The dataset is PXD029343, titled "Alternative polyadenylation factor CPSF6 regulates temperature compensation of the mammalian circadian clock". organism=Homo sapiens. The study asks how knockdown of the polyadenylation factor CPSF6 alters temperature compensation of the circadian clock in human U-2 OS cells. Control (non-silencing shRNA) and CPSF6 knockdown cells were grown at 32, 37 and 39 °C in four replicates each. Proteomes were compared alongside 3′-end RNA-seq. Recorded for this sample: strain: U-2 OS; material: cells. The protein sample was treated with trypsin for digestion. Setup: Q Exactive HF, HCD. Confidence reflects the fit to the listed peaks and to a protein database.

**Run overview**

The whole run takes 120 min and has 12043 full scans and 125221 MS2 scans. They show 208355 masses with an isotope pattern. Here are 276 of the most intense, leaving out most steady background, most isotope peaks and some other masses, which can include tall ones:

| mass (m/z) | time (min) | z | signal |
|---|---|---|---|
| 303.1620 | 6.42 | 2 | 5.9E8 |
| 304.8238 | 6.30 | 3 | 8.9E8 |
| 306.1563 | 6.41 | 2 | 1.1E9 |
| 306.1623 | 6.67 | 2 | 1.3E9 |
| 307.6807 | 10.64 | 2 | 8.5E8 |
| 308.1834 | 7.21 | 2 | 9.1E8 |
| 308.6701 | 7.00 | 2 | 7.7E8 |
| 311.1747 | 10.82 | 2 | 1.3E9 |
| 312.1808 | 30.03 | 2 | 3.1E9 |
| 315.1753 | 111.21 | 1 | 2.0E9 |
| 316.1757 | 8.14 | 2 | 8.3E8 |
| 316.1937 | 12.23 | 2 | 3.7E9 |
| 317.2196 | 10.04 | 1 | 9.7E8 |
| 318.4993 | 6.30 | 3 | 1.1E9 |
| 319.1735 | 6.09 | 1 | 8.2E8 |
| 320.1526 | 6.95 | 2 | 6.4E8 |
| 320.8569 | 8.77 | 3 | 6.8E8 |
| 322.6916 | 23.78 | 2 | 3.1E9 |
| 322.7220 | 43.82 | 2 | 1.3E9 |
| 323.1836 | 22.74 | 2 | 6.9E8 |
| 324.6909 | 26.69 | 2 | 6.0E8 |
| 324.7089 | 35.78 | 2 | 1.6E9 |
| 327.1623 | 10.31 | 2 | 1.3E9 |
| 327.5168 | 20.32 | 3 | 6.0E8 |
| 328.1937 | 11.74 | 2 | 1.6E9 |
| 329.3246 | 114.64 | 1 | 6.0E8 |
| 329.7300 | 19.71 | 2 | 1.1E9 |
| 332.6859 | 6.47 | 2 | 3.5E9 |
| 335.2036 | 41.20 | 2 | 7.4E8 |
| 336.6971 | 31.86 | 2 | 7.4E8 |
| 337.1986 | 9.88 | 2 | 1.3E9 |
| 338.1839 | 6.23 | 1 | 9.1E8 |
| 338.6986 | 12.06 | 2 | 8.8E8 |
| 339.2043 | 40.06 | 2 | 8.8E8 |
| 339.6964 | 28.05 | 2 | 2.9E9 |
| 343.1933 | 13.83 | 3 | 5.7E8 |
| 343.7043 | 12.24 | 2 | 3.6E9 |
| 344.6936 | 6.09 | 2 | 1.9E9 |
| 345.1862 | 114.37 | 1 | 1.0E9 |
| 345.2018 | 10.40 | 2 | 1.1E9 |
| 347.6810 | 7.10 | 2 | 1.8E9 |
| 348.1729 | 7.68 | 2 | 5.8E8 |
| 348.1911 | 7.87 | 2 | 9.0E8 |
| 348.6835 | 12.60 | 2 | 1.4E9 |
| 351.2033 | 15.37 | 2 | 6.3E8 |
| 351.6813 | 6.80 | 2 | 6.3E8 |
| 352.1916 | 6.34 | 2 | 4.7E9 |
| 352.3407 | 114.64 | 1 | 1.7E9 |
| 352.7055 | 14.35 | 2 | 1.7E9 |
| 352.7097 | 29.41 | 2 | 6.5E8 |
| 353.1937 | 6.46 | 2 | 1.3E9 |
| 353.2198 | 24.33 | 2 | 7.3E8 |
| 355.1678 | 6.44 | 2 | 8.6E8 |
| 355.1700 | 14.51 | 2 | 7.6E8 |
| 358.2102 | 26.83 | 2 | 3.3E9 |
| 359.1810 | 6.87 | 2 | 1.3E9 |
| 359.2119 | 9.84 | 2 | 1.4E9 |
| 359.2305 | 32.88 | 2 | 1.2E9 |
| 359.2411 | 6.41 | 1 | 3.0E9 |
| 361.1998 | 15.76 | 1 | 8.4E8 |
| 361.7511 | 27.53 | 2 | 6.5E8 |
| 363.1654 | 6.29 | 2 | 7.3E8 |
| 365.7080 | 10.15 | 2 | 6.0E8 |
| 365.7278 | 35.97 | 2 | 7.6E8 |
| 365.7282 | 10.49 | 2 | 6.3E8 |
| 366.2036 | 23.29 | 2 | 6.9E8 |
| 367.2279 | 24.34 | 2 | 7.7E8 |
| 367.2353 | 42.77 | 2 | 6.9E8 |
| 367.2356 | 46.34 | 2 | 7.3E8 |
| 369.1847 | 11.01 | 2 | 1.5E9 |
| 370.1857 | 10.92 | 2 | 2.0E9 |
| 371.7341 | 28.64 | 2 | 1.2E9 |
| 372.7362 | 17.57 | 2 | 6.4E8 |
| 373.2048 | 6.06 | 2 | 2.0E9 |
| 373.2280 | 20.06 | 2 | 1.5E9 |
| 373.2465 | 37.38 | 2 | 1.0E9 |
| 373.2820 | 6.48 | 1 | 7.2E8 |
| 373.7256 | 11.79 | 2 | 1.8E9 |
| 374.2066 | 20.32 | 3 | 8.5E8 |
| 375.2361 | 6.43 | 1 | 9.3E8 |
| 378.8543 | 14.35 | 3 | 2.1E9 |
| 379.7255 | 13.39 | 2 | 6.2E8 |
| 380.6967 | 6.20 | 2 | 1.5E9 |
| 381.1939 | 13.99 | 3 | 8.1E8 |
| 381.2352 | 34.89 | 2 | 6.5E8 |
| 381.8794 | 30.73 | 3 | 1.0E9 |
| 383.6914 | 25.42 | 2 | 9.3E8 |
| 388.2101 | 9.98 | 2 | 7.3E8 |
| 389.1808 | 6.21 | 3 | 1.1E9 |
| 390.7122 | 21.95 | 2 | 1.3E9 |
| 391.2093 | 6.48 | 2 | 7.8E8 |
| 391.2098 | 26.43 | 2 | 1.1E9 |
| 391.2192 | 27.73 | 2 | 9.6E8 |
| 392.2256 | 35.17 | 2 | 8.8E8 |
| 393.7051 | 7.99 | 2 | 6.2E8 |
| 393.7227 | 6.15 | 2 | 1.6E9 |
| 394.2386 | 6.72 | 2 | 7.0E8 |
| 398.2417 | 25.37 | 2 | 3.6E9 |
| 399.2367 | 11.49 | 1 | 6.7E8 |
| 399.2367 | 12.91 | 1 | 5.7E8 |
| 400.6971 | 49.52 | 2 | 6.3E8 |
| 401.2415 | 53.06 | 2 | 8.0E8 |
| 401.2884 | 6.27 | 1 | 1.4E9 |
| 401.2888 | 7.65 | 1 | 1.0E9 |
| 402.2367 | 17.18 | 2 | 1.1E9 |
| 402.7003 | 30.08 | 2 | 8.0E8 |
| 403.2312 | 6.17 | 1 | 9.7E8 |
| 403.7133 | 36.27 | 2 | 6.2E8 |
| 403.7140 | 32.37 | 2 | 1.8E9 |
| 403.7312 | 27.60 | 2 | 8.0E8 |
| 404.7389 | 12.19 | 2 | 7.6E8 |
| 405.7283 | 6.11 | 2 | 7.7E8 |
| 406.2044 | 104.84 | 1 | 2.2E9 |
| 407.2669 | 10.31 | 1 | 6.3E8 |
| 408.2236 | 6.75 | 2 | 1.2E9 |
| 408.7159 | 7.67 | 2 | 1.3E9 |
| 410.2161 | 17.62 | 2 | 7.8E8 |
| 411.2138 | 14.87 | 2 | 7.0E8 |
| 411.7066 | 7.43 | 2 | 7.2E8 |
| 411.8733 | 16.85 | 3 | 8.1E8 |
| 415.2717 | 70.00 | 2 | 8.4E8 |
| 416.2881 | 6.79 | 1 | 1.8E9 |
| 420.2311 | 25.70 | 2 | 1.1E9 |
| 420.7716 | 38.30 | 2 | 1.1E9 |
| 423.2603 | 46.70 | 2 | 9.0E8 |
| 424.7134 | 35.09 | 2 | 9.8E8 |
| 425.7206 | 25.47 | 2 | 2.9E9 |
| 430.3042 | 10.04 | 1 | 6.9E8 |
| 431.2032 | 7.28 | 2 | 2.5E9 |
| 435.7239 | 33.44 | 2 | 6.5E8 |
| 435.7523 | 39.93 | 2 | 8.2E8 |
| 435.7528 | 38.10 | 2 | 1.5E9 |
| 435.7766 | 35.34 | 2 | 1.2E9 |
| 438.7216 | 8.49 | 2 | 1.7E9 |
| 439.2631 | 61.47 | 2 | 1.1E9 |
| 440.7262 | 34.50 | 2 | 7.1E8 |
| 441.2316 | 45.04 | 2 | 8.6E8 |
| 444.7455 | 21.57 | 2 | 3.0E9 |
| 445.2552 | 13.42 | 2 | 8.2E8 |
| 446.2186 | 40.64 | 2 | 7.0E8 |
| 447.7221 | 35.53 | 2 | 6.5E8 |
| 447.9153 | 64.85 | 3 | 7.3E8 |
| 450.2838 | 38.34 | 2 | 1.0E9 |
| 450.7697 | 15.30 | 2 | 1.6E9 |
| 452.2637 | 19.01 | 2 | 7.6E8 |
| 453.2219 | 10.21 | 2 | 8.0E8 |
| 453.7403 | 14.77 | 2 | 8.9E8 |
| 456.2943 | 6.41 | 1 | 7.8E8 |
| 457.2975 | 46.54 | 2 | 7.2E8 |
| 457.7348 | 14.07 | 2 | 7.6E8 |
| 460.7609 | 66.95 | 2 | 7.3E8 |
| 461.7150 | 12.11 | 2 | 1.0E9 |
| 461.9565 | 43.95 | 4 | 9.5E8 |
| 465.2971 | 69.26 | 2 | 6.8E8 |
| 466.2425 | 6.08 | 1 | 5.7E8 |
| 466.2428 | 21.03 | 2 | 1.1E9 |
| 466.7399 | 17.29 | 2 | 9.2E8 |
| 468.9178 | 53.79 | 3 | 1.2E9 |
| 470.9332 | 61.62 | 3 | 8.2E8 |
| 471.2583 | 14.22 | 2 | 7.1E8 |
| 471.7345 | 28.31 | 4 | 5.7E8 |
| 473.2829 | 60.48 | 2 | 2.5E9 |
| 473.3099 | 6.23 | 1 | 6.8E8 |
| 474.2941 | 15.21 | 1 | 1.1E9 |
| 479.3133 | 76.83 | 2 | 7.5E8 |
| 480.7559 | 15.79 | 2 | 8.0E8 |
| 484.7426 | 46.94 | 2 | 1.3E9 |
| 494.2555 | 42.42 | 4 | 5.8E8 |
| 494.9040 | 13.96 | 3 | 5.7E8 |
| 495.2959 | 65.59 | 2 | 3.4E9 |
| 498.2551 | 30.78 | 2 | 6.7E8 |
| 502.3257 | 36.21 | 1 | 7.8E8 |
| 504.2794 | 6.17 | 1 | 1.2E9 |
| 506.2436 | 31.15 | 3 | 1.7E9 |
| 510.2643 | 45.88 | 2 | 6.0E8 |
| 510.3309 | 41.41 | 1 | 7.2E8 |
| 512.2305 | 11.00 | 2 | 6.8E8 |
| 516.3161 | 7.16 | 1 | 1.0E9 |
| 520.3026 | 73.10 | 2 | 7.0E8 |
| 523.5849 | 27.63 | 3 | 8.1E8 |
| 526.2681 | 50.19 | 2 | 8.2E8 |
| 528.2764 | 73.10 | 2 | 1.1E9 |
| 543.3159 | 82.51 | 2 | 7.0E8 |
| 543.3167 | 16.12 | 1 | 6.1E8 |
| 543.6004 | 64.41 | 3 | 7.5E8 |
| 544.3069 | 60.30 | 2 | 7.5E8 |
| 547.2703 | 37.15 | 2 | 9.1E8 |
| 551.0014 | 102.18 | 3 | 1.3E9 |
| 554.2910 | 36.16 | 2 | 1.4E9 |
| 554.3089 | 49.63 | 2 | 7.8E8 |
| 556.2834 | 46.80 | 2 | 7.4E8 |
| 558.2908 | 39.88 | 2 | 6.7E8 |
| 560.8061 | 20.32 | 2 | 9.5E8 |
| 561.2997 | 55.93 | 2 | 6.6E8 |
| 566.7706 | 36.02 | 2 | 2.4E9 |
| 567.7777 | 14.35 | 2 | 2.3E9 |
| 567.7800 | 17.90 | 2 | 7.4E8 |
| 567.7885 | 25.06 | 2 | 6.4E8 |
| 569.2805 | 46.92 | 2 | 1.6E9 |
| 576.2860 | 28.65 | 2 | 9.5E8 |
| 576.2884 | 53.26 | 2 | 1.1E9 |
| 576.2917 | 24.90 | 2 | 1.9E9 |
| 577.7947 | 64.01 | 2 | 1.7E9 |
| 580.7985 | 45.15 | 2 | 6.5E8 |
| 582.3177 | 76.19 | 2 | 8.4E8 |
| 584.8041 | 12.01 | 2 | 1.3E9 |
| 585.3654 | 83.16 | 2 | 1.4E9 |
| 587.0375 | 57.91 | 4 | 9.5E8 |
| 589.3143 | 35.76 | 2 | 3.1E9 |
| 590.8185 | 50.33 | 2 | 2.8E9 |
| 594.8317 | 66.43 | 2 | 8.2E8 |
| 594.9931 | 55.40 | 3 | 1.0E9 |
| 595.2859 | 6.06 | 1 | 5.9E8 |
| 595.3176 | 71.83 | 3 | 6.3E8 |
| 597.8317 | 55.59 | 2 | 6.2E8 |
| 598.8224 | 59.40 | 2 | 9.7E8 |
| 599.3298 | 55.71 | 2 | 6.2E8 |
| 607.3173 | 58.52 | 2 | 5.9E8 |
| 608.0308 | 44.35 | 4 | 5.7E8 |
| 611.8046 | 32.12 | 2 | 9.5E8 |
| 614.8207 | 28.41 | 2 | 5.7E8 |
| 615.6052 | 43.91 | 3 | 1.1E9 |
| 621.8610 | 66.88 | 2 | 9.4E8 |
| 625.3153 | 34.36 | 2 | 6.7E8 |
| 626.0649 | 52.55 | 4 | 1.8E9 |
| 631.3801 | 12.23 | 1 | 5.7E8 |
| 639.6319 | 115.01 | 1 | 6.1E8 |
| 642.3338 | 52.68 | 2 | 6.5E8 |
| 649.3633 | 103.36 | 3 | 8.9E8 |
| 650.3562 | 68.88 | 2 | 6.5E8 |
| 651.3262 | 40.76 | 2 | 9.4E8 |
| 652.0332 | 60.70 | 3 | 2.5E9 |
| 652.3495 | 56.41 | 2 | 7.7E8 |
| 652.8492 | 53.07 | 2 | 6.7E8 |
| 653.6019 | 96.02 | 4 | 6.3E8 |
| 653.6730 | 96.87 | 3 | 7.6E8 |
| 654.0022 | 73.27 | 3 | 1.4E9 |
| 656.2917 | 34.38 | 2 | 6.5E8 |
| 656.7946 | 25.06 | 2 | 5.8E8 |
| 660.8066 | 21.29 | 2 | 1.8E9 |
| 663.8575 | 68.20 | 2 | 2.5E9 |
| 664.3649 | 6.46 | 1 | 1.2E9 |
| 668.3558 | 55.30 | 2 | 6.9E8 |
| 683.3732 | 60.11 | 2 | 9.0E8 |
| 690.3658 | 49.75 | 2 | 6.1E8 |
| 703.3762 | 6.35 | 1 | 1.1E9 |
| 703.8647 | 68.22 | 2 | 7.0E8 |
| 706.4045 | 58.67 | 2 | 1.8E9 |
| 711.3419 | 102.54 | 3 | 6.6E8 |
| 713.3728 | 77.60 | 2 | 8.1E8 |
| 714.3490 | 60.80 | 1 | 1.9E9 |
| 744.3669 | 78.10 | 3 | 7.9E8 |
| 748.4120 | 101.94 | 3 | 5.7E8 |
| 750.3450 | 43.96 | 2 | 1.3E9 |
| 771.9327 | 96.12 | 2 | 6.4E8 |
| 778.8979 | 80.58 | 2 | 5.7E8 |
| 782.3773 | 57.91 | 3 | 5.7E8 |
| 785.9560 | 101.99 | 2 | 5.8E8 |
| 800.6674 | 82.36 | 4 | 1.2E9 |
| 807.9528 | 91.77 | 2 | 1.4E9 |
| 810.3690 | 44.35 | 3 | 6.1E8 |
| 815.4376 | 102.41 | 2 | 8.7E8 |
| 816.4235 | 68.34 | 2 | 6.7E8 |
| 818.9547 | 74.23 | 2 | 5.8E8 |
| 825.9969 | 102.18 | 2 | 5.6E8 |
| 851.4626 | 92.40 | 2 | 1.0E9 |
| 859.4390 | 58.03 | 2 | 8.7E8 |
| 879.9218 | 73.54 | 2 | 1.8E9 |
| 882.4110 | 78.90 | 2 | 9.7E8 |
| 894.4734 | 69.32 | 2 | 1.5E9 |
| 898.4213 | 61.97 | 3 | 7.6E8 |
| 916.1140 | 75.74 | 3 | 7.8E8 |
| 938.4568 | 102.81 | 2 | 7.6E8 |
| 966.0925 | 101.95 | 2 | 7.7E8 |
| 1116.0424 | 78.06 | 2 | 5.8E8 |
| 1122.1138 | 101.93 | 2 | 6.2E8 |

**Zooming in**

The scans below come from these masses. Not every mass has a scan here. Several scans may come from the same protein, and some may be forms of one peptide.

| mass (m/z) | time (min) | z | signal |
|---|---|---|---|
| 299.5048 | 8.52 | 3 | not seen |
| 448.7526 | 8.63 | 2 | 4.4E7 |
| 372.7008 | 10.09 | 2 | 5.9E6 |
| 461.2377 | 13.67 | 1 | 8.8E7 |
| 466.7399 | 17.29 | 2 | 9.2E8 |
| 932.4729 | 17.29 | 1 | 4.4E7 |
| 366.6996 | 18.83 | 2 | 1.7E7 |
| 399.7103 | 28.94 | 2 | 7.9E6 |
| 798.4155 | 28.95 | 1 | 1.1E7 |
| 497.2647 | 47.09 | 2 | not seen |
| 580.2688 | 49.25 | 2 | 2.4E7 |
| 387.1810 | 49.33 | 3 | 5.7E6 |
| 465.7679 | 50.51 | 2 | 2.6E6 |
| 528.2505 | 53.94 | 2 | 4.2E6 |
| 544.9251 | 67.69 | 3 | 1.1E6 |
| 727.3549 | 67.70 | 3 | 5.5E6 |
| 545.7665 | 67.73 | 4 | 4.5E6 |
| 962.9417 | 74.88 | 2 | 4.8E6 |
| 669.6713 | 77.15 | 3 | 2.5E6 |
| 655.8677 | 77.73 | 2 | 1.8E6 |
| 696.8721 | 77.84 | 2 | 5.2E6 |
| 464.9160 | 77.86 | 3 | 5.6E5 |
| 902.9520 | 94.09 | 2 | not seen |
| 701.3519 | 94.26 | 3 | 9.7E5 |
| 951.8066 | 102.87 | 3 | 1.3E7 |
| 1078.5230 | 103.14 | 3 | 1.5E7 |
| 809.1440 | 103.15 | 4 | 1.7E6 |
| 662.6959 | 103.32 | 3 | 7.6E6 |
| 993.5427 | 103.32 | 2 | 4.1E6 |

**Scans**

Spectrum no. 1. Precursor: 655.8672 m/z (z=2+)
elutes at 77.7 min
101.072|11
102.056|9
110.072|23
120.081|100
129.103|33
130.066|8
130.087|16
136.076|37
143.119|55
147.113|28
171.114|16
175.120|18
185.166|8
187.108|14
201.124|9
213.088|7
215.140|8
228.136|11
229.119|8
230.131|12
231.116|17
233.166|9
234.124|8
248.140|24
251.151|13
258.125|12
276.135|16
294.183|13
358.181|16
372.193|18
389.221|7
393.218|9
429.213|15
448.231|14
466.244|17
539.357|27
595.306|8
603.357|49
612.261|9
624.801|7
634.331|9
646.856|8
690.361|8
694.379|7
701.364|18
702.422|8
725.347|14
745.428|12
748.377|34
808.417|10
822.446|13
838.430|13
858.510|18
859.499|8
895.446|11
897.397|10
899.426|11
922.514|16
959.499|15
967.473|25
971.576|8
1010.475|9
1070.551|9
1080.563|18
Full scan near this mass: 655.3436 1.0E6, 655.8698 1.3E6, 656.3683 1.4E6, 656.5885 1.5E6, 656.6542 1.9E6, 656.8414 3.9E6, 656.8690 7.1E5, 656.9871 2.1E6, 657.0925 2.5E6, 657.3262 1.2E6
Top candidate: QFLGYVPIM(ox)VK
Estimated confidence: 99%
Interpreted peaks: 101.072 a1+; 120.081 Imm-F; 129.103 y1-H2O+; 130.087 y1-NH3+; 136.076 Imm-Y; 147.113 y1+; 248.140 a2+; 258.125 b2-H2O+; 276.135 b2+; 358.181 int PIM(ox); 372.193 b3-NH3+; 389.221 b3+; 393.218 y3+; 429.213 b4-NH3+; 539.357 y5-CH4SO+; 603.357 y5+; 646.856 p-H2O++; 690.361 b6-H2O+; 702.422 y6+; 858.510 y8-CH4SO+; 922.514 y8+

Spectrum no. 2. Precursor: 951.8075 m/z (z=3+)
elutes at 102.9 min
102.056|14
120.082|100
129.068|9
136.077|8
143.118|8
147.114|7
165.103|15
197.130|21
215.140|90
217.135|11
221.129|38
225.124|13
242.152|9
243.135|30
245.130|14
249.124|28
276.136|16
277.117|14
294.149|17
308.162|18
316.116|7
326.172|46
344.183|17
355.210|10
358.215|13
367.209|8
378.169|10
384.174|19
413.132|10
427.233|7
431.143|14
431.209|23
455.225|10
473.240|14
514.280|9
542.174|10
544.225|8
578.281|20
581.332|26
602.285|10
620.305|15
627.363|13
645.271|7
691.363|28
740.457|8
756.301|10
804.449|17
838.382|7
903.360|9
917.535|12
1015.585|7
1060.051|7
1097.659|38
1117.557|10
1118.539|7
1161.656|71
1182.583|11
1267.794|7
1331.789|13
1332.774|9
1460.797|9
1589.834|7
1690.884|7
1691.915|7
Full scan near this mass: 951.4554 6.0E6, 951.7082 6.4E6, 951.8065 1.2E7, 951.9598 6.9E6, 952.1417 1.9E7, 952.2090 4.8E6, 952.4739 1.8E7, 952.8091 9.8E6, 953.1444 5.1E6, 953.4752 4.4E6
Top candidate: EITFEN(deam)GEELTEEGLPFLILFHM(ox)K
Estimated confidence: 98%
Interpreted peaks: 102.056 a1+; 120.082 Imm-F; 147.114 y1+; 215.140 a2+; 217.135 int PF-CO; 221.129 int TF-CO; 225.124 b2-H2O+; 243.135 b2+; 245.130 int PF; 249.124 int TF; 277.117 int FE; 294.149 y2+; 316.116 int GEE; 326.172 b3-H2O+; 344.183 b3+; 358.215 int LPF; 367.209 y3-CH4SO+; 378.169 int TFE; 431.143 int EN(deam)GE; 431.209 y3+; 473.240 b4-H2O+; 514.280 y4-CH4SO+; 578.281 y4+; 581.332 y9++; 602.285 b5-H2O+; 627.363 y5-CH4SO+; 691.363 y5+; 804.449 y6+; 917.535 y7+; 1060.051 y18++; 1097.659 y9-CH4SO+; 1117.557 y19++; 1161.656 y9+; 1460.797 y12+; 1589.834 y13+; 1690.884 y14+

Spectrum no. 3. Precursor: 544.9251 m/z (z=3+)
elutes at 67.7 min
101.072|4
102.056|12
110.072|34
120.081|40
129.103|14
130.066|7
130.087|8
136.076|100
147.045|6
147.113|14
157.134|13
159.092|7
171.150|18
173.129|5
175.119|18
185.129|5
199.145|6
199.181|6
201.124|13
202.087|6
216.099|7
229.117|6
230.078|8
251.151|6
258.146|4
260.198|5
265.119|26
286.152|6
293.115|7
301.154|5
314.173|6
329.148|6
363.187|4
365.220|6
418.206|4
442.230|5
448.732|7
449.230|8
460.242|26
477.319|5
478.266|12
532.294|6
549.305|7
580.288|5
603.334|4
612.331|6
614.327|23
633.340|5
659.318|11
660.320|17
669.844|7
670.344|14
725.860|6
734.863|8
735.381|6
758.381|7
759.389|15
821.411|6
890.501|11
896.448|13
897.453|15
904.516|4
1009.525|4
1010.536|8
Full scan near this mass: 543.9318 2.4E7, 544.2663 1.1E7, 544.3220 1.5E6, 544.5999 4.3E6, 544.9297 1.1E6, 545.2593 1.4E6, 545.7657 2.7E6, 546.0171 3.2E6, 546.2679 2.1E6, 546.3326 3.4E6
Top candidate: TMAEIEHFVDPSEK
Estimated confidence: 80%
Alternative assignments: another sequence or form [20%]
Interpreted peaks: 102.056 Imm-E; 110.072 Imm-H; 120.081 Imm-F; 129.103 y1-H2O+; 130.066 y2-NH3++; 130.087 y1-NH3+; 147.113 y1+; 258.146 y2-H2O+; 314.173 int AEI; 363.187 y3+; 442.230 y4-H2O+; 460.242 y4+; 821.411 y7+

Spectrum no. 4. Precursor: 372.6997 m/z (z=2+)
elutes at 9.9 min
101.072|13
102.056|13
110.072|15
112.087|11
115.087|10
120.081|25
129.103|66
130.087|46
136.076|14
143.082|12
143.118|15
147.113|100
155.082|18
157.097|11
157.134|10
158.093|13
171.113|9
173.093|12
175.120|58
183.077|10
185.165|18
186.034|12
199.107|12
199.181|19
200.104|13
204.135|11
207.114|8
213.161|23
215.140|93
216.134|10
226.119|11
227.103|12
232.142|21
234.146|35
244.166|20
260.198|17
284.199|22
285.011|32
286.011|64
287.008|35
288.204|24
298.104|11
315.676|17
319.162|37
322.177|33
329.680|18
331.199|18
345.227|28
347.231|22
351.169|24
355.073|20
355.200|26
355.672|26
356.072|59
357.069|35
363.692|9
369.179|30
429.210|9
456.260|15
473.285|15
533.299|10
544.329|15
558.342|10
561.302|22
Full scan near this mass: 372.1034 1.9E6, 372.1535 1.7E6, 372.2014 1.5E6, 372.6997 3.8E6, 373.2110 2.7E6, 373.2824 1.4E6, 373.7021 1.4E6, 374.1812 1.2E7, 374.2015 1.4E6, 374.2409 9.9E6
Top candidate: NPTIGDK
Estimated confidence: 90%
Interpreted peaks: 129.103 y1-H2O+; 130.087 y1-NH3+; 147.113 y1+; 315.676 y6++; 319.162 y3+; 363.692 p-H2O++; 533.299 y5+

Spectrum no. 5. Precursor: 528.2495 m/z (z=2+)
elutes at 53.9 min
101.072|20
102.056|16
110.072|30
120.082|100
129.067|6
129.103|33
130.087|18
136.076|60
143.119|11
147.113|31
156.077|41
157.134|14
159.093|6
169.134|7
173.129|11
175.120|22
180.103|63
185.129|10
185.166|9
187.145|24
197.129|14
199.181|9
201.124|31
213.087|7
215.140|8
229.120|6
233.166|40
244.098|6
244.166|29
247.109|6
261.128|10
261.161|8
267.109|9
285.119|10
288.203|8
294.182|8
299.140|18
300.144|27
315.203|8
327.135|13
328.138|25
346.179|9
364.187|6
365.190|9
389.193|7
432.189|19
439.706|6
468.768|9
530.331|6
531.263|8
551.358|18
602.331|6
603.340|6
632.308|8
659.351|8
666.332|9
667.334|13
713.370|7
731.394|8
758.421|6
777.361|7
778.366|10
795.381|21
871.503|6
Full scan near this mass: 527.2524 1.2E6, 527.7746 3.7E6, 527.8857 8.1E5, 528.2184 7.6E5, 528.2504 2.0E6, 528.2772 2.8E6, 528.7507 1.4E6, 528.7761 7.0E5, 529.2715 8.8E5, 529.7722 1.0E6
Top candidate: IM(ox)YTVFEH
Estimated confidence: 95%
Interpreted peaks: 102.056 Imm-E; 110.072 Imm-H; 120.082 Imm-F; 136.076 Imm-Y; 156.077 y1+; 197.129 b2-CH4SO+; 261.128 b2+; 267.109 y2-H2O+; 285.119 y2+; 346.179 int YTV-H2O; 364.187 int YTV; 432.189 y3+; 531.263 y4+; 632.308 y5+; 777.361 y6-H2O+

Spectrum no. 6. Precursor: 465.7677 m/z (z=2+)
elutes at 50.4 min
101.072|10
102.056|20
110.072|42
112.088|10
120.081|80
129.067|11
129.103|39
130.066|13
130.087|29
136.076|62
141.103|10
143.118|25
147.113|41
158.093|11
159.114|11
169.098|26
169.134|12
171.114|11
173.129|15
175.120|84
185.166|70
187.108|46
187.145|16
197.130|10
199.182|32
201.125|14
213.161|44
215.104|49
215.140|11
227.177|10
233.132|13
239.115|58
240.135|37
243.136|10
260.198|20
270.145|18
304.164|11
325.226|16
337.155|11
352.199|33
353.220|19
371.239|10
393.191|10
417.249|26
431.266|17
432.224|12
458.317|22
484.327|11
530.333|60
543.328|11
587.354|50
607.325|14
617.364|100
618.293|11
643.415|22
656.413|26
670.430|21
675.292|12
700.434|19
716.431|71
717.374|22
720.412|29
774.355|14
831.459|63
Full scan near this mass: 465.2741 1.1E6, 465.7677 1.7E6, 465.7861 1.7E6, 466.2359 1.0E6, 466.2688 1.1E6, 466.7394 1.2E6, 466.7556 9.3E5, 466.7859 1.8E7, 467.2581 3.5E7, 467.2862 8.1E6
Top candidate: VDVSLIER
Estimated confidence: 99%
Interpreted peaks: 102.056 Imm-E; 112.088 Imm-R-NH3; 158.093 y1-NH3+; 175.120 y1+; 187.108 a2+; 215.104 b2+; 304.164 y2+; 417.249 y3+; 530.333 y4+; 617.364 y5+; 716.431 y6+; 831.459 y7+

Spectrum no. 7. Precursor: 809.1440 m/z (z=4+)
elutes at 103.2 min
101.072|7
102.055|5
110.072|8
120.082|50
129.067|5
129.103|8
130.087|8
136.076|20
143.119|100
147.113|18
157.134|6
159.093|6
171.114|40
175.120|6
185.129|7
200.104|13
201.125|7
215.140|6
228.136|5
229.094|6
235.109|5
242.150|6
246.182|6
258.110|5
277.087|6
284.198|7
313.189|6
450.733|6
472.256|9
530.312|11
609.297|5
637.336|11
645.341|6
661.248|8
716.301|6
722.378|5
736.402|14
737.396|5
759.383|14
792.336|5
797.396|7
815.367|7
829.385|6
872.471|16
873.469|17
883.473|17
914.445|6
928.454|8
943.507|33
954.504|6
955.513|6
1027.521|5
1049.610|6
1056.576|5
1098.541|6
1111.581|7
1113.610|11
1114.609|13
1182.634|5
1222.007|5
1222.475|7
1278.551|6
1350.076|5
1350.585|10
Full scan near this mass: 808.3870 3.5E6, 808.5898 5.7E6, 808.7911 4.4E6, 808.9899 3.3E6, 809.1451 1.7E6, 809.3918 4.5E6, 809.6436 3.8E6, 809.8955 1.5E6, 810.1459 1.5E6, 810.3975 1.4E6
Top candidate: SEM(ox)ESVLAQLDNYGQQELADLFVNYNVK
Estimated confidence: 90%
Interpreted peaks: 101.072 Imm-Q; 102.055 Imm-E; 120.082 Imm-F; 129.103 y1-H2O+; 130.087 y1-NH3+; 136.076 Imm-Y; 147.113 y1+; 246.182 y2+; 284.198 int VLA; 313.189 int LAQ; 637.336 y5+; 661.248 b6-H2O+; 736.402 y6+; 792.336 b7+; 883.473 y7+; 1111.581 y9+; 1182.634 y10+

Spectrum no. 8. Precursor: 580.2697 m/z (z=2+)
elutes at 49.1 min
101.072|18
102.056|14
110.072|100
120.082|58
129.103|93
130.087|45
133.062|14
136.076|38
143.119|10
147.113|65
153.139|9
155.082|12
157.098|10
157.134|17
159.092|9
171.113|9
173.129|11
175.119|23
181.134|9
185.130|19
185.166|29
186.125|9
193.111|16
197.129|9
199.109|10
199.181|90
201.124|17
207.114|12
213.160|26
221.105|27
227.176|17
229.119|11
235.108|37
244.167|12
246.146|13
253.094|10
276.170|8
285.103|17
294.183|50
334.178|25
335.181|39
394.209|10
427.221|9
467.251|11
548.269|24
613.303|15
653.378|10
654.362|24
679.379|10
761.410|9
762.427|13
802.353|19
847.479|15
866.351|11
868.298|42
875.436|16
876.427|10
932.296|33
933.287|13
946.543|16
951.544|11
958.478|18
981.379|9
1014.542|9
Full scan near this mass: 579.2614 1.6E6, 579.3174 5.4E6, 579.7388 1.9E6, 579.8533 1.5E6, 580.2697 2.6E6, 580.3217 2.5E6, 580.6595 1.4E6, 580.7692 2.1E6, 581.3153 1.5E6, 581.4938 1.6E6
Top candidate: HM(ox)YVFGDFK
Estimated confidence: 99%
Interpreted peaks: 110.072 Imm-H; 120.082 Imm-F; 129.103 y1-H2O+; 130.087 y1-NH3+; 136.076 Imm-Y; 147.113 y1+; 221.105 b2-CH4SO+; 276.170 y2-H2O+; 285.103 b2+; 294.183 y2+; 548.269 p-CH4SO++; 613.303 y5+; 802.353 b7-CH4SO+; 866.351 b7+; 875.436 y7+; 958.478 y8-CH4SO+

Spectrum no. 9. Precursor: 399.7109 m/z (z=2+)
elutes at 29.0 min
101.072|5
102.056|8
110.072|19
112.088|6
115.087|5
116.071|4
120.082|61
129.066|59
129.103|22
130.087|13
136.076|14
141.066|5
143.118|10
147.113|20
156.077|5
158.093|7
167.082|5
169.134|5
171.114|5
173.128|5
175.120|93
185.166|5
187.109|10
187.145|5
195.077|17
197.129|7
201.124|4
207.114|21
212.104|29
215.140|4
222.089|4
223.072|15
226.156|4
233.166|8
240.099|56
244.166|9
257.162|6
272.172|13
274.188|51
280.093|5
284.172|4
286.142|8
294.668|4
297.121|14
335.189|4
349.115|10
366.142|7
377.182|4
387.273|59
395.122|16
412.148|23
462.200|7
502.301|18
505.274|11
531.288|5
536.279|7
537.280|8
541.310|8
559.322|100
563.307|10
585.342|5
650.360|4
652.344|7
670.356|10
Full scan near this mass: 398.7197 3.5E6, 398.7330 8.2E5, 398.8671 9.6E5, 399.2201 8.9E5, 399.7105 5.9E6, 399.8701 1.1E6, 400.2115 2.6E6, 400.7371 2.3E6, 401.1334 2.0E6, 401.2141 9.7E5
Top candidate: (pyro)-QQGDLVR
Estimated confidence: 99%
Interpreted peaks: 101.072 Imm-Q; 112.088 Imm-R-NH3; 158.093 y1-NH3+; 175.120 y1+; 212.104 a2+; 222.089 b2-H2O+; 223.072 b2-NH3+; 240.099 b2+; 257.162 y2-NH3+; 274.188 y2+; 280.093 b3-NH3+; 286.142 int GDL; 297.121 b3+; 335.189 y6-H2O++; 387.273 y3+; 395.122 b4-NH3+; 412.148 b4+; 502.301 y4+; 541.310 y5-H2O+; 559.322 y5+; 670.356 y6-NH3+

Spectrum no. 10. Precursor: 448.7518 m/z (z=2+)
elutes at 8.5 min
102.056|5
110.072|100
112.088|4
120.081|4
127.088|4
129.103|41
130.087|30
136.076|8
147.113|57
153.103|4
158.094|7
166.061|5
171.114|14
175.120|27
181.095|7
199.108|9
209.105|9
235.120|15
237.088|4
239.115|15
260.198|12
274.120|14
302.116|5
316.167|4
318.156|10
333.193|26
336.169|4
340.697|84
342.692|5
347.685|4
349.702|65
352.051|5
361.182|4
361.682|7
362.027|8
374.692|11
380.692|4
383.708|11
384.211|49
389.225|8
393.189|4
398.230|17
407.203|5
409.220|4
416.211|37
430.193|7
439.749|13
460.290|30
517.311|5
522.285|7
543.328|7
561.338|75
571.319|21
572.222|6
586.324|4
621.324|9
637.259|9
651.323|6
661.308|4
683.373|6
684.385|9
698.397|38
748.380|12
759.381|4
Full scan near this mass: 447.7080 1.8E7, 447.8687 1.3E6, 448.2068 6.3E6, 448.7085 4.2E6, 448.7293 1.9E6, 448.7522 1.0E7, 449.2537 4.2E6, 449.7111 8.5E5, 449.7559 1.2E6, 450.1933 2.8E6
Top candidate: TPHTATLR
Estimated confidence: 99%
Interpreted peaks: 110.072 Imm-H; 112.088 Imm-R-NH3; 158.094 y1-NH3+; 171.114 a2+; 175.120 y1+; 181.095 b2-H2O+; 199.108 b2+; 235.120 int PH; 239.115 int HT; 318.156 b3-H2O+; 336.169 b3+; 340.697 y6-H2O++; 349.702 y6++; 389.225 y7-H2O++; 398.230 y7++; 407.203 int PHTA; 439.749 p-H2O++; 460.290 y4+; 543.328 y5-H2O+; 561.338 y5+; 698.397 y6+

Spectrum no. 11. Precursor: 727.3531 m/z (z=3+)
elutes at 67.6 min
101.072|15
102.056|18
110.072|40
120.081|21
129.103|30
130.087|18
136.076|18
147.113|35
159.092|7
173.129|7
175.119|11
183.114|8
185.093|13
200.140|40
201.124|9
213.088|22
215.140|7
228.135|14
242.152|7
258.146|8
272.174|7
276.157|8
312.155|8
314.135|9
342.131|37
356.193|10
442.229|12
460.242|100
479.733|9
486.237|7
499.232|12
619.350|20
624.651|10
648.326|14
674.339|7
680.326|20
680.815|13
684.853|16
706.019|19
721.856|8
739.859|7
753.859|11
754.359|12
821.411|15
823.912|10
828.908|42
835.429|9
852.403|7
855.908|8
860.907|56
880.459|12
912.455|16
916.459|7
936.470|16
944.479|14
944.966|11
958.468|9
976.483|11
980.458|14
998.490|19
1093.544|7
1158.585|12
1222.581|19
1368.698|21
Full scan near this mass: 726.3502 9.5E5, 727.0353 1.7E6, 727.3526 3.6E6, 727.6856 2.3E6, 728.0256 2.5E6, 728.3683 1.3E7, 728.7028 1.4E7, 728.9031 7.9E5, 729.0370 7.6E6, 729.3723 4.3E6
Top candidate: VREFTM(ox)AEIEHFVDPSEK
Estimated confidence: 90%
Interpreted peaks: 102.056 Imm-E; 110.072 Imm-H; 120.081 Imm-F; 129.103 y1-H2O+; 130.087 y1-NH3+; 147.113 y1+; 258.146 y2-H2O+; 276.157 y2+; 312.155 int VDP; 314.135 int PSE; 442.229 y4-H2O+; 460.242 y4+; 479.733 y8++; 499.232 int HFVD; 674.339 y6+; 680.326 b11++; 706.019 p-CH4SO+++; 753.859 b12++; 754.359 b12++ isotope; 821.411 y7+; 852.403 b14-NH3++; 860.907 b14++; 916.459 b8-CH4SO+; 958.468 y8+; 980.458 b8+; 1093.544 b9+; 1158.585 b10-CH4SO+; 1222.581 b10+

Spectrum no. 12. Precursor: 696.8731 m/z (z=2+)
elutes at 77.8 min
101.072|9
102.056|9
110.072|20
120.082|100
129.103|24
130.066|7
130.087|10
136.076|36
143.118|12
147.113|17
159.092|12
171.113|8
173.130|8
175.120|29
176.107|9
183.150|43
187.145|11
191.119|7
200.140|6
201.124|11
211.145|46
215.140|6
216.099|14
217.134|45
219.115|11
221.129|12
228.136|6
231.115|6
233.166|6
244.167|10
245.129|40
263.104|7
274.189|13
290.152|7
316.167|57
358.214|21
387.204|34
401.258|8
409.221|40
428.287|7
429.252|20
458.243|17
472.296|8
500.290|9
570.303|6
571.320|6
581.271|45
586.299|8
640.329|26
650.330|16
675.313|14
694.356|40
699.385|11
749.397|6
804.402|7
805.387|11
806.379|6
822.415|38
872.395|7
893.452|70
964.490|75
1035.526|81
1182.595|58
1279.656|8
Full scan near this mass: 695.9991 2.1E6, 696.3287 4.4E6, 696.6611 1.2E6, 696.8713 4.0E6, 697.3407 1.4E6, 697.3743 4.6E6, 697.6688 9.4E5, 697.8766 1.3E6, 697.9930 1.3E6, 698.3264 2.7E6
Top candidate: LPFAAAQIGN(deam)SFR
Estimated confidence: 98%
Interpreted peaks: 101.072 Imm-Q; 120.082 Imm-F; 143.118 int IG-CO; 171.113 int IG; 175.120 y1+; 183.150 a2+; 191.119 int FA-CO; 211.145 b2+; 217.134 int PF-CO; 219.115 int FA; 245.129 int PF; 290.152 int FAA; 316.167 int PFA; 358.214 b3+; 387.204 int PFAA; 401.258 a4+; 409.221 y3+; 429.252 b4+; 458.243 int PFAAA; 472.296 a5+; 500.290 b5+; 581.271 y5+; 586.299 int PFAAAQ; 640.329 y12++; 694.356 y6+; 699.385 b7+; 804.402 y7-H2O+; 805.387 y7-NH3+; 822.415 y7+; 893.452 y8+; 964.490 y9+; 1035.526 y10+; 1182.595 y11+; 1279.656 y12+

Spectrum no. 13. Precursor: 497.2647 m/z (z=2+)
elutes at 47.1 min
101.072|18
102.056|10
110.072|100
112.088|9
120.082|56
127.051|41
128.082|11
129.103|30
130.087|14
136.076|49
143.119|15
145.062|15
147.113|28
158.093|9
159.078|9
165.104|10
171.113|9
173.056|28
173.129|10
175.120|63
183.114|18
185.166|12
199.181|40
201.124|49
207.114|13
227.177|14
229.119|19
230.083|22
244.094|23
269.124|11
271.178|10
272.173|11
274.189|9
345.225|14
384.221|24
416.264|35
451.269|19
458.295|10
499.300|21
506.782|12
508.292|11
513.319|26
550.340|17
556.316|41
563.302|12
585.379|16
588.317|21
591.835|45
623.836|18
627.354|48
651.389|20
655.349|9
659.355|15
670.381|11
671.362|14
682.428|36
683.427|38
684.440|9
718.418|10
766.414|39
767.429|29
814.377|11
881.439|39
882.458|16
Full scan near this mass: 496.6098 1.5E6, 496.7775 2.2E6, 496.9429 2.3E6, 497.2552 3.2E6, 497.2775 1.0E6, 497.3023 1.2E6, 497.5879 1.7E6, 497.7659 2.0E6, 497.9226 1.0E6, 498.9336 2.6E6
Top candidate: YM(ox)GIPQIR
Estimated confidence: 98%
Interpreted peaks: 101.072 Imm-Q; 112.088 Imm-R-NH3; 136.076 Imm-Y; 158.093 y1-NH3+; 175.120 y1+; 271.178 y2-NH3+; 416.264 y3+; 513.319 y4+; 683.427 y6+

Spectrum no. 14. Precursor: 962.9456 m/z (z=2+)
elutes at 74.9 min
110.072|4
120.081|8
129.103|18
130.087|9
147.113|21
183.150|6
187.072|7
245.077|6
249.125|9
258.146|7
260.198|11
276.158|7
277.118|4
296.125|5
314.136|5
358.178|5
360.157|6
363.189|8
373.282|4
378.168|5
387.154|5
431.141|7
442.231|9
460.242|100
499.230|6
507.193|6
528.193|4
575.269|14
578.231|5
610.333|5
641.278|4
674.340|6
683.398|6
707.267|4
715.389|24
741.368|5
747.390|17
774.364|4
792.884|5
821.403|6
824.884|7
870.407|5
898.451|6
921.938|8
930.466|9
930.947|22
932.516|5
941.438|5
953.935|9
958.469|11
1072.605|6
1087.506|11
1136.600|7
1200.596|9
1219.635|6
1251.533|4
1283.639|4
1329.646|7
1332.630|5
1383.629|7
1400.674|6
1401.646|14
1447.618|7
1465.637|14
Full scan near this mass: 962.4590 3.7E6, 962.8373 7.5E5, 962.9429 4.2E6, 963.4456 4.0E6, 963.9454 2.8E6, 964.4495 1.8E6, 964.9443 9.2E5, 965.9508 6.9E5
Against scan 11, the neutral mass is about 255.16 Da lighter. The peaks in common include scan 11's y1+, y2+, y4+, y6+, y7+ and y8+.
Top candidate: EFTM(ox)AEIEHFVDPSEK
Estimated confidence: 99%
Interpreted peaks: 110.072 Imm-H; 120.081 Imm-F; 129.103 y1-H2O+; 130.087 y1-NH3+; 147.113 y1+; 249.125 a2+; 258.146 y2-H2O+; 276.158 y2+; 277.118 b2+; 296.125 int PSE-H2O; 314.136 int PSE; 360.157 b3-H2O+; 363.189 y3+; 378.168 b3+; 442.231 y4-H2O+; 460.242 y4+; 499.230 int HFVD; 507.193 b4-H2O+; 575.269 y5+; 578.231 b5-H2O+; 674.340 y6+; 707.267 b6-H2O+; 774.364 y13++; 792.884 y14-CH4SO++; 821.403 y7+; 824.884 y14++; 941.438 y8-NH3+; 953.935 p-H2O++; 958.469 y8+; 1087.506 y9+; 1200.596 y10+; 1251.533 b10+; 1329.646 y11+; 1400.674 y12+; 1401.646 b12-CH4SO+; 1447.618 b12-H2O+; 1465.637 b12+
Probable co-eluting peptide: ADEDPIM(ox)GFHQM(ox)FLLK, 2+, precursor 962.46. Ions: 187.072 b2+; 260.198 y2+; 373.282 y3+; 431.141 b4+; 528.193 b5+; 641.278 b6+; 1136.600 y9+; 1283.639 y10+

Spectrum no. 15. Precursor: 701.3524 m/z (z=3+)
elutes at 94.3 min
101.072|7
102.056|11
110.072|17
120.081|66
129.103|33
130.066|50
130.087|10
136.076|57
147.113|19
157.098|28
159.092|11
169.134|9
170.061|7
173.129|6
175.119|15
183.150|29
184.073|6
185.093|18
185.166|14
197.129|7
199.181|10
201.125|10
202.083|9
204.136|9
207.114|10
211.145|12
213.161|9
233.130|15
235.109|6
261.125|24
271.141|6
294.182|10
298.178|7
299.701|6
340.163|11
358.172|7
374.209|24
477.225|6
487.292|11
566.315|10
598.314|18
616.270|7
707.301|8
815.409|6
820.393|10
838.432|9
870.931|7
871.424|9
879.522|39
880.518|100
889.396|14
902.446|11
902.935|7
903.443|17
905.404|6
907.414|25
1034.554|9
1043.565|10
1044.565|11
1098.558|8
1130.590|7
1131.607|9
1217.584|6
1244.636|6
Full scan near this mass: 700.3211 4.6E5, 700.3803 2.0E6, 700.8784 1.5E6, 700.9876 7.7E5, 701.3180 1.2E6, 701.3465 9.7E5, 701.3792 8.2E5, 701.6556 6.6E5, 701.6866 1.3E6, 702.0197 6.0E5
Top candidate: SPITGNDLSPPVSFNLM(ox)FK with a sodium ion in place of a proton (+21.982 Da) (unlocalised)
Estimated confidence: 90%
Interpreted peaks: 120.081 Imm-F; 129.103 y1-H2O+; 130.087 y1-NH3+; 147.113 y1+; 157.098 a2+; 185.093 b2+; 294.182 y2+; 298.178 b3+; 566.315 y10-CH4SO++; 598.314 y10++; 707.301 b7+; 815.409 y6+; 820.393 b8+; 870.931 y16-CH4SO++; 889.396 b9-H2O+; 902.446 y7+; 902.935 y16++; 907.414 b9+; 1098.558 y9+

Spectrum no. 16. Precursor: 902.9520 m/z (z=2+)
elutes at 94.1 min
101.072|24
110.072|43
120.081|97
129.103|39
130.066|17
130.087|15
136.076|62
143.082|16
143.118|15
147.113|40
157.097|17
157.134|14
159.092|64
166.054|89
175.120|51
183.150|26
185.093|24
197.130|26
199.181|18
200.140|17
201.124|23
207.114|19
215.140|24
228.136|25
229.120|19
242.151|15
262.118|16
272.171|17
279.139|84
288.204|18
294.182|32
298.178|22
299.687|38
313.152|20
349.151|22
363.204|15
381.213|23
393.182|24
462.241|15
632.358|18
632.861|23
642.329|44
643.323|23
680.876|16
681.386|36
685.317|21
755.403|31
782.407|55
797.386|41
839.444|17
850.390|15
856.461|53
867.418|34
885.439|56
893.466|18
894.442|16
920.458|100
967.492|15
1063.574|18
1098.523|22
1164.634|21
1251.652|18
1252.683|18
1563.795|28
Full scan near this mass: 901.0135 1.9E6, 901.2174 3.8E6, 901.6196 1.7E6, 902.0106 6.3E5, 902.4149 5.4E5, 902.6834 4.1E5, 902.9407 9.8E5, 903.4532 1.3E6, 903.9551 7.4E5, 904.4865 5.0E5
Top candidate: SPITGNDLSPPVSFNLM(ox)
Estimated confidence: 90%
Interpreted peaks: 120.081 Imm-F; 157.097 a2+; 166.054 y1+; 185.093 b2+; 215.140 y2-CH4SO+; 279.139 y2+; 294.182 int PPV; 298.178 b3+; 349.151 int SFN; 381.213 b4-H2O+; 393.182 y3+; 642.329 int PPVSFN; 685.317 b7+; 856.461 y8-CH4SO+; 867.418 b9-H2O+; 885.439 b9+; 894.442 p-NH3++; 920.458 y8+

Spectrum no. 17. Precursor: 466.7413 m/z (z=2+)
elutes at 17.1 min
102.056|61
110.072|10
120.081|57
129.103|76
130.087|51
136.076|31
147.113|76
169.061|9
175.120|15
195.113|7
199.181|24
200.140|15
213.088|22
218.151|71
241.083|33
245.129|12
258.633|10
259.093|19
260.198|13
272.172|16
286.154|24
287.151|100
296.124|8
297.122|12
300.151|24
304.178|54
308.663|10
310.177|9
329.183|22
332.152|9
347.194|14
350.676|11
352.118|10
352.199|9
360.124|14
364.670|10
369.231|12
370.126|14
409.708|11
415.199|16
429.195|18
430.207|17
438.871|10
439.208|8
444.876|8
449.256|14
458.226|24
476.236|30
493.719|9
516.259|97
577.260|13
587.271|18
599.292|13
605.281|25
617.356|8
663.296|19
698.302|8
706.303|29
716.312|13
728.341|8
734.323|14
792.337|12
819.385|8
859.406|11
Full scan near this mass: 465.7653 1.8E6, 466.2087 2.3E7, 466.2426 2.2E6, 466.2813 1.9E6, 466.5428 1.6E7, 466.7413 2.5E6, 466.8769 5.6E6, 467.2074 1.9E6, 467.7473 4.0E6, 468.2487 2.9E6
Top candidate: KAQEEEAK
Estimated confidence: 99%
Interpreted peaks: 102.056 Imm-E; 129.103 y1-H2O+; 130.087 y1-NH3+; 147.113 y1+; 200.140 b2+; 218.151 y2+; 329.183 y3-H2O+; 347.194 y3+; 458.226 p-NH3++; 476.236 y4+; 587.271 y5-H2O+; 605.281 y5+; 698.302 b6-NH3+; 716.312 y6-NH3+

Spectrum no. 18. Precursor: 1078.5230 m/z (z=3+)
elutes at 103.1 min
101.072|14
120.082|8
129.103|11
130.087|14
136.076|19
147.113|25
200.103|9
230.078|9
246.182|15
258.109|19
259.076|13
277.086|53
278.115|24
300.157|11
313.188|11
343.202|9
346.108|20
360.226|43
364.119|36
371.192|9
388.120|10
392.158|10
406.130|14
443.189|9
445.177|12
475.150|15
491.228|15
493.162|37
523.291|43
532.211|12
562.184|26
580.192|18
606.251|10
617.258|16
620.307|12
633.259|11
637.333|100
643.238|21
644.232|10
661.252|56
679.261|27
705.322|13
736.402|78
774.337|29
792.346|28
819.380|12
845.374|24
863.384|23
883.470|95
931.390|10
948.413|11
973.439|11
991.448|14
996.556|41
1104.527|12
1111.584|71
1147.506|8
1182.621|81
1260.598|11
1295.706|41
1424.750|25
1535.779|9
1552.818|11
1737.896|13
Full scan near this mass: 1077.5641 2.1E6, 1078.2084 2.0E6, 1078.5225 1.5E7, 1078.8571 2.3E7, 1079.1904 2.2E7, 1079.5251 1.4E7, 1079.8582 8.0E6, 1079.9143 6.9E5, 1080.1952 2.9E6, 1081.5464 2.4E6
The same neutral mass as scan 7, at another charge and at about the same time. Shared peaks include that scan's b7+, y1+, y2+, y5+, y6+, y7+, y9+ and y10+.
Top candidate: SEM(ox)ESVLAQLDNYGQQELADLFVNYNVK
Estimated confidence: 99%
Interpreted peaks: 101.072 Imm-Q; 120.082 Imm-F; 129.103 y1-H2O+; 130.087 y1-NH3+; 136.076 Imm-Y; 147.113 y1+; 200.103 int AQ; 230.078 int DN; 246.182 y2+; 258.109 int QE; 259.076 int EM(ox)-H2O; 277.086 int EM(ox); 278.115 int NY; 300.157 int LAD; 313.188 int LAQ; 343.202 y3-NH3+; 346.108 b3-H2O+; 360.226 y3+; 364.119 b3+; 371.192 int QEL; 388.120 int EM(ox)E-H2O; 392.158 int NYN; 406.130 int EM(ox)E; 443.189 int GQQE; 475.150 b4-H2O+; 491.228 int VNYN; 493.162 b4+; 523.291 y4+; 562.184 b5-H2O+; 580.192 b5+; 620.307 y5-NH3+; 637.333 y5+; 661.252 b6-H2O+; 679.261 b6+; 736.402 y6+; 774.337 b7-H2O+; 792.346 b7+; 845.374 b8-H2O+; 863.384 b8+; 883.470 y7+; 973.439 b9-H2O+; 991.448 b9+; 996.556 y8+; 1104.527 b10+; 1111.584 y9+; 1182.621 y10+; 1295.706 y11+; 1424.750 y12+; 1535.779 y13-NH3+; 1552.818 y13+; 1737.896 y15+

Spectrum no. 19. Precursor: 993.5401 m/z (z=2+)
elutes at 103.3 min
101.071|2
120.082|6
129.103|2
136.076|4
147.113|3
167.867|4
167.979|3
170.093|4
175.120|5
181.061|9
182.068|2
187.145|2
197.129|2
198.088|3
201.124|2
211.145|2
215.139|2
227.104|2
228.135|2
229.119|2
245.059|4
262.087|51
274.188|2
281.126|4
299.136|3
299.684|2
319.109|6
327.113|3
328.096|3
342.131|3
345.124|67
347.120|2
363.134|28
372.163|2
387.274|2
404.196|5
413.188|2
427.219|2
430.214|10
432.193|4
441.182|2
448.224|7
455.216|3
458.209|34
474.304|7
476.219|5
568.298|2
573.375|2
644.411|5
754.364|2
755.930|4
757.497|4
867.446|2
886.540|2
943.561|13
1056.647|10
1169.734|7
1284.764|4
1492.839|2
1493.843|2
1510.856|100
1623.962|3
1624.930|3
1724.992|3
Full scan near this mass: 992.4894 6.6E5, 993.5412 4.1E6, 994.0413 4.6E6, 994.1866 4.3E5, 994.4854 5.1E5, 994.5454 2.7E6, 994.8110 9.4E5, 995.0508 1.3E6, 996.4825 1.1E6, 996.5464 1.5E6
Top candidate: NM(ox)TIPEDILGEIAVSIVR
Estimated confidence: 99%
Interpreted peaks: 175.120 y1+; 187.145 int TI-CO; 197.129 int TI-H2O; 198.088 b2-CH4SO+; 201.124 int SI; 211.145 int IP; 215.139 int TI; 227.104 int PE; 229.119 int DI; 245.059 b2-NH3+; 262.087 b2+; 274.188 y2+; 299.136 b3-CH4SO+; 342.131 int PED; 345.124 b3-H2O+; 363.134 b3+; 387.274 y3+; 448.224 a4+; 455.216 int IPED; 458.209 b4-H2O+; 474.304 y4+; 476.219 b4+; 568.298 int PEDIL; 573.375 y5+; 644.411 y6+; 755.930 y14++; 757.497 y7+; 886.540 y8+; 943.561 y9+; 1056.647 y10+; 1169.734 y11+; 1284.764 y12+; 1492.839 y14-H2O+; 1493.843 y14-H2O+ isotope; 1510.856 y14+; 1724.992 y16+

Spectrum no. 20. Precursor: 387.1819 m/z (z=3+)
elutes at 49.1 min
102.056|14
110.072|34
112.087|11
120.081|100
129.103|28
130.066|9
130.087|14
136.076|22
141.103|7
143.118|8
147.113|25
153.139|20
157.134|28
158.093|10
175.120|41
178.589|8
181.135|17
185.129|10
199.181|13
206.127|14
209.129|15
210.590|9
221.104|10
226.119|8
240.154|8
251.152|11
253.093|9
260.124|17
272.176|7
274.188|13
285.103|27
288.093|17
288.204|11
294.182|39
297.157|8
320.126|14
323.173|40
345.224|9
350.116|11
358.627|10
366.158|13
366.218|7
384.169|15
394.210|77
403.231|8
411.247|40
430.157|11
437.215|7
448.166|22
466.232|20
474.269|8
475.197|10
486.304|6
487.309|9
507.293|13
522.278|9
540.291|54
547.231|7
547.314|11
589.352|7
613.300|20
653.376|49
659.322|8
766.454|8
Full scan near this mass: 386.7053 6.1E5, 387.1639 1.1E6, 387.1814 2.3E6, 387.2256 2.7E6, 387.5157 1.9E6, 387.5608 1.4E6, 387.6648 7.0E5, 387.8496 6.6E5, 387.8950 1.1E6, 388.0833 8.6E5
Same neutral mass as scan 8, in a different charge state and at about the same time. The peaks in common include that scan's b2+, y1+, y2+ and y5+.
Top candidate: HM(ox)YVFGDFK
Estimated confidence: 99%
Interpreted peaks: 110.072 Imm-H; 120.081 Imm-F; 129.103 y1-H2O+; 130.087 y1-NH3+; 136.076 Imm-Y; 147.113 y1+; 221.104 b2-CH4SO+; 285.103 b2+; 294.182 y2+; 320.126 int FGD; 384.169 b3-CH4SO+; 430.157 b3-H2O+; 448.166 b3+; 466.232 y4+; 547.231 b4+; 613.300 y5+

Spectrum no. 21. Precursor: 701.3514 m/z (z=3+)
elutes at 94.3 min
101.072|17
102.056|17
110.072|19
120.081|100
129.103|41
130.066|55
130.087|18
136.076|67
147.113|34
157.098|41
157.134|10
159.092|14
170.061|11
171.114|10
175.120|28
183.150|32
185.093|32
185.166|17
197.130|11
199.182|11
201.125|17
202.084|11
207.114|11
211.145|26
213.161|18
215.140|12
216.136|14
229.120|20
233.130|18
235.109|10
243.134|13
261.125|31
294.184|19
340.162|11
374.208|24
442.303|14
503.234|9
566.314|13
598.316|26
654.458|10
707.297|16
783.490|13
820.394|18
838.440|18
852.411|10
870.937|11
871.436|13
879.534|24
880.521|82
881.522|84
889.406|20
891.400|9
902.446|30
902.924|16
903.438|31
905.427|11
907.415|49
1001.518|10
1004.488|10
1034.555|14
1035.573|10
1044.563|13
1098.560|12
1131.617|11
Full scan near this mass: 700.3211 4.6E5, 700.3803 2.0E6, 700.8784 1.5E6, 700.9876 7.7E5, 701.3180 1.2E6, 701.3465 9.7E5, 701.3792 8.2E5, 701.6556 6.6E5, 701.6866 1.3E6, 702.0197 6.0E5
The same precursor as scan 15 and at about the same time. Shared peaks include scan 15's b8+, b9+, y1+, y2+, y7+, y9+, y10++ and y16++.
Top candidate: SPITGNDLSPPVSFNLM(ox)FK plus a sodium ion in place of a proton (+21.982 Da), site not determined
Estimated confidence: 90%
Interpreted peaks: 120.081 Imm-F; 129.103 y1-H2O+; 130.087 y1-NH3+; 147.113 y1+; 157.098 a2+; 185.093 b2+; 294.184 y2+; 566.314 y10-CH4SO++; 598.316 y10++; 707.297 b7+; 820.394 b8+; 852.411 y15++; 870.937 y16-CH4SO++; 871.436 y16-CH4SO++ isotope; 889.406 b9-H2O+; 902.446 y7+; 902.924 y16++; 907.415 b9+; 1001.518 y8+; 1098.560 y9+; 1131.617 y10-CH4SO+

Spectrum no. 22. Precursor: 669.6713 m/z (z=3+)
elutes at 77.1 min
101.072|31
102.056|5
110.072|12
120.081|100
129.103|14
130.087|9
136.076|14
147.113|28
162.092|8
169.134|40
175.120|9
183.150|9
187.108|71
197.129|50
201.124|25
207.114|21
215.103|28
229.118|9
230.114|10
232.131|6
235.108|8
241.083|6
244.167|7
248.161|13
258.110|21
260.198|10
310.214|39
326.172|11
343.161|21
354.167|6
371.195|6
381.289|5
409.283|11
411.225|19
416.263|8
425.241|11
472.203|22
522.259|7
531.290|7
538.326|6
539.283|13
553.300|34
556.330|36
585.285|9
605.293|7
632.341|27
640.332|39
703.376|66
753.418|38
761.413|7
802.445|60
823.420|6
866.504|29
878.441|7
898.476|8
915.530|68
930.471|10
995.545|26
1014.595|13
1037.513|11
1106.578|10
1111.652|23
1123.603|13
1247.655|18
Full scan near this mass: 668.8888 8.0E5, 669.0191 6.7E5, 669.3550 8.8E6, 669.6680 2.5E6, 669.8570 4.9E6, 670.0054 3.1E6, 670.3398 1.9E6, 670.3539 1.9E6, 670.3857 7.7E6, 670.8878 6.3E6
Top candidate: FSQM(ox)LHPIFEEASDVIK
Estimated confidence: 90%
Interpreted peaks: 101.072 Imm-Q; 102.056 Imm-E; 110.072 Imm-H; 120.081 Imm-F; 129.103 y1-H2O+; 130.087 y1-NH3+; 147.113 y1+; 207.114 a2+; 235.108 b2+; 260.198 y2+; 761.413 y7+; 878.441 y15-NH3++; 930.471 y16++; 1037.513 y9+; 1247.655 y11+
Probable co-eluting peptide: DIPVLVATDVAAR, 2+, precursor 670.39. Ions: 175.120 y1+; 229.118 b2+; 326.172 b3+; 416.263 y4+; 425.241 b4+; 531.290 y5+; 538.326 b5+; 632.341 y6+; 703.376 y7+; 802.445 y8+; 915.530 y9+; 1014.595 y10+; 1111.652 y11+

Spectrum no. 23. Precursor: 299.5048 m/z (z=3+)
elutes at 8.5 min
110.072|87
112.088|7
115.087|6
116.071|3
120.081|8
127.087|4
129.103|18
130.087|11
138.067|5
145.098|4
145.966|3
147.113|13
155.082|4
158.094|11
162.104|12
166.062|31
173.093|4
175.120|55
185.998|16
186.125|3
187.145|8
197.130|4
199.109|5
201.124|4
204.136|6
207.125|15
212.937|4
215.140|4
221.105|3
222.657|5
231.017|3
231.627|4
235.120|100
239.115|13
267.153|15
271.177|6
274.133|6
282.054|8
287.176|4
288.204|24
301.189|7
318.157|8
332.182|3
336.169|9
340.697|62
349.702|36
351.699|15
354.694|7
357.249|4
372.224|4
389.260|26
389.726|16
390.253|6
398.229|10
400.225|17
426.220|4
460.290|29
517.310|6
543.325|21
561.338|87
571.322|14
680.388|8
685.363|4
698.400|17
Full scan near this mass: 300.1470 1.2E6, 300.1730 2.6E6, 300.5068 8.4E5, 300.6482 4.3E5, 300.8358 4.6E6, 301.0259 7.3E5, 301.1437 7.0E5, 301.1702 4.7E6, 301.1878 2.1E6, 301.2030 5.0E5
Same neutral mass as scan 10, in a different charge state and at about the same time. Shared peaks include that scan's b2+, b3+, y1+, y4+, y5+, y6+, y6++ and y7++.
Top candidate: TPHTATLR
Estimated confidence: 99%
Interpreted peaks: 110.072 Imm-H; 112.088 Imm-R-NH3; 145.098 int TA-CO; 155.082 int TA-H2O; 158.094 y1-NH3+; 173.093 int TA; 175.120 y1+; 186.125 y3-H2O++; 187.145 int TL-CO; 197.130 int TL-H2O; 199.109 b2+; 207.125 int PH-CO; 215.140 int TL; 221.105 int HT-H2O; 235.120 int PH; 239.115 int HT; 271.177 y2-NH3+; 288.204 y2+; 318.157 b3-H2O+; 336.169 b3+; 340.697 y6-H2O++; 349.702 y6++; 372.224 y3-NH3+; 398.229 y7++; 460.290 y4+; 543.325 y5-H2O+; 561.338 y5+; 680.388 y6-H2O+; 698.400 y6+

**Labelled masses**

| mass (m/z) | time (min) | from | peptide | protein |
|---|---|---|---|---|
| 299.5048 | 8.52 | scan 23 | TPHTATLR | GARS1 |
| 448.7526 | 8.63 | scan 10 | TPHTATLR | GARS1 |
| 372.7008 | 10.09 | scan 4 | NPTIGDK | POLR1B |
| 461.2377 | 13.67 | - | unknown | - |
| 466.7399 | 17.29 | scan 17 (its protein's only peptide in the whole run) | KAQEEEAK | SCAPER (rests on one peptide) |
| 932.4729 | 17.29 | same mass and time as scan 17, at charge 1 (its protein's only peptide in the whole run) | KAQEEEAK | SCAPER (rests on one peptide) |
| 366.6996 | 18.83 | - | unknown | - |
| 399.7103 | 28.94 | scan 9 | (pyro)-QQGDLVR | GARS1 |
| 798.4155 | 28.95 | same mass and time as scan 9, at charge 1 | (pyro)-QQGDLVR | GARS1 |
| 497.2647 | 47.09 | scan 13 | YM(ox)GIPQIR | VPS53 |
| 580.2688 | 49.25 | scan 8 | HM(ox)YVFGDFK | ERP44 |
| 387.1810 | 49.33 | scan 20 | HM(ox)YVFGDFK | ERP44 |
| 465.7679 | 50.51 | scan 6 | VDVSLIER | VPS53 |
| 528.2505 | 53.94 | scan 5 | IM(ox)YTVFEH | GARS1 |
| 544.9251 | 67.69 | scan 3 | TMAEIEHFVDPSEK (uncertain) | GARS1, if the peptide is right |
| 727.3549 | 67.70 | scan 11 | VREFTM(ox)AEIEHFVDPSEK | GARS1 |
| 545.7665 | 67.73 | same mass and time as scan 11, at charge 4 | VREFTM(ox)AEIEHFVDPSEK | GARS1 |
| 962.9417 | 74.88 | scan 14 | EFTM(ox)AEIEHFVDPSEK | GARS1 |
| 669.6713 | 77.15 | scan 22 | FSQM(ox)LHPIFEEASDVIK | ERP44 |
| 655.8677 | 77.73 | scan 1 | QFLGYVPIM(ox)VK | POLR1B |
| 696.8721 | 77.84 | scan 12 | LPFAAAQIGN(deam)SFR | GARS1 |
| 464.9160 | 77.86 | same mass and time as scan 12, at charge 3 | LPFAAAQIGN(deam)SFR | GARS1 |
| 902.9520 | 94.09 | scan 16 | SPITGNDLSPPVSFNLM(ox) | GARS1 |
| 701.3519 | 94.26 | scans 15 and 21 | SPITGNDLSPPVSFNLM(ox)FK, carrying a sodium ion in place of a proton (+21.982 Da) at an undetermined site | GARS1 |
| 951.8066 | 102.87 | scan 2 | EITFEN(deam)GEELTEEGLPFLILFHM(ox)K | ERP44 |
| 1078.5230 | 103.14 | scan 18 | SEM(ox)ESVLAQLDNYGQQELADLFVNYNVK | GARS1 |
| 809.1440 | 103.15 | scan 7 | SEM(ox)ESVLAQLDNYGQQELADLFVNYNVK | GARS1 |
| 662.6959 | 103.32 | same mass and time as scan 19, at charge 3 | NM(ox)TIPEDILGEIAVSIVR | MAP2K3 |
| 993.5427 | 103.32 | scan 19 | NM(ox)TIPEDILGEIAVSIVR | MAP2K3 |

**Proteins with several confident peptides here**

- Scans 1 and 4: 2 peptides of DNA-directed RNA polymerase I subunit RPA2 (POLR1B, Q9H9Y6). These scans cover residues 132-142 and 876-882 of its 1135 residues.
- Scans 2, 8, 20 and 22: 3 peptides of Endoplasmic reticulum resident protein 44 (ERP44, Q9BS26). These scans cover residues 60-76, 247-270 and 328-336 of its 406 residues.
- Scans 5, 7, 9, 10, 11, 12, 14, 15, 16, 18, 21 and 23: 9 peptides of Glycine--tRNA ligase (GARS1, P41250). These scans cover residues 73-79, 237-283, 319-331, 343-360, 584-591 and 680-687 of its 739 residues. Scan 3 may belong here too.
- Scans 6 and 13: 2 peptides of Vacuolar protein sorting-associated protein 53 homolog (VPS53, Q5VIR6). These scans cover residues 191-198 and 577-584 of its 832 residues.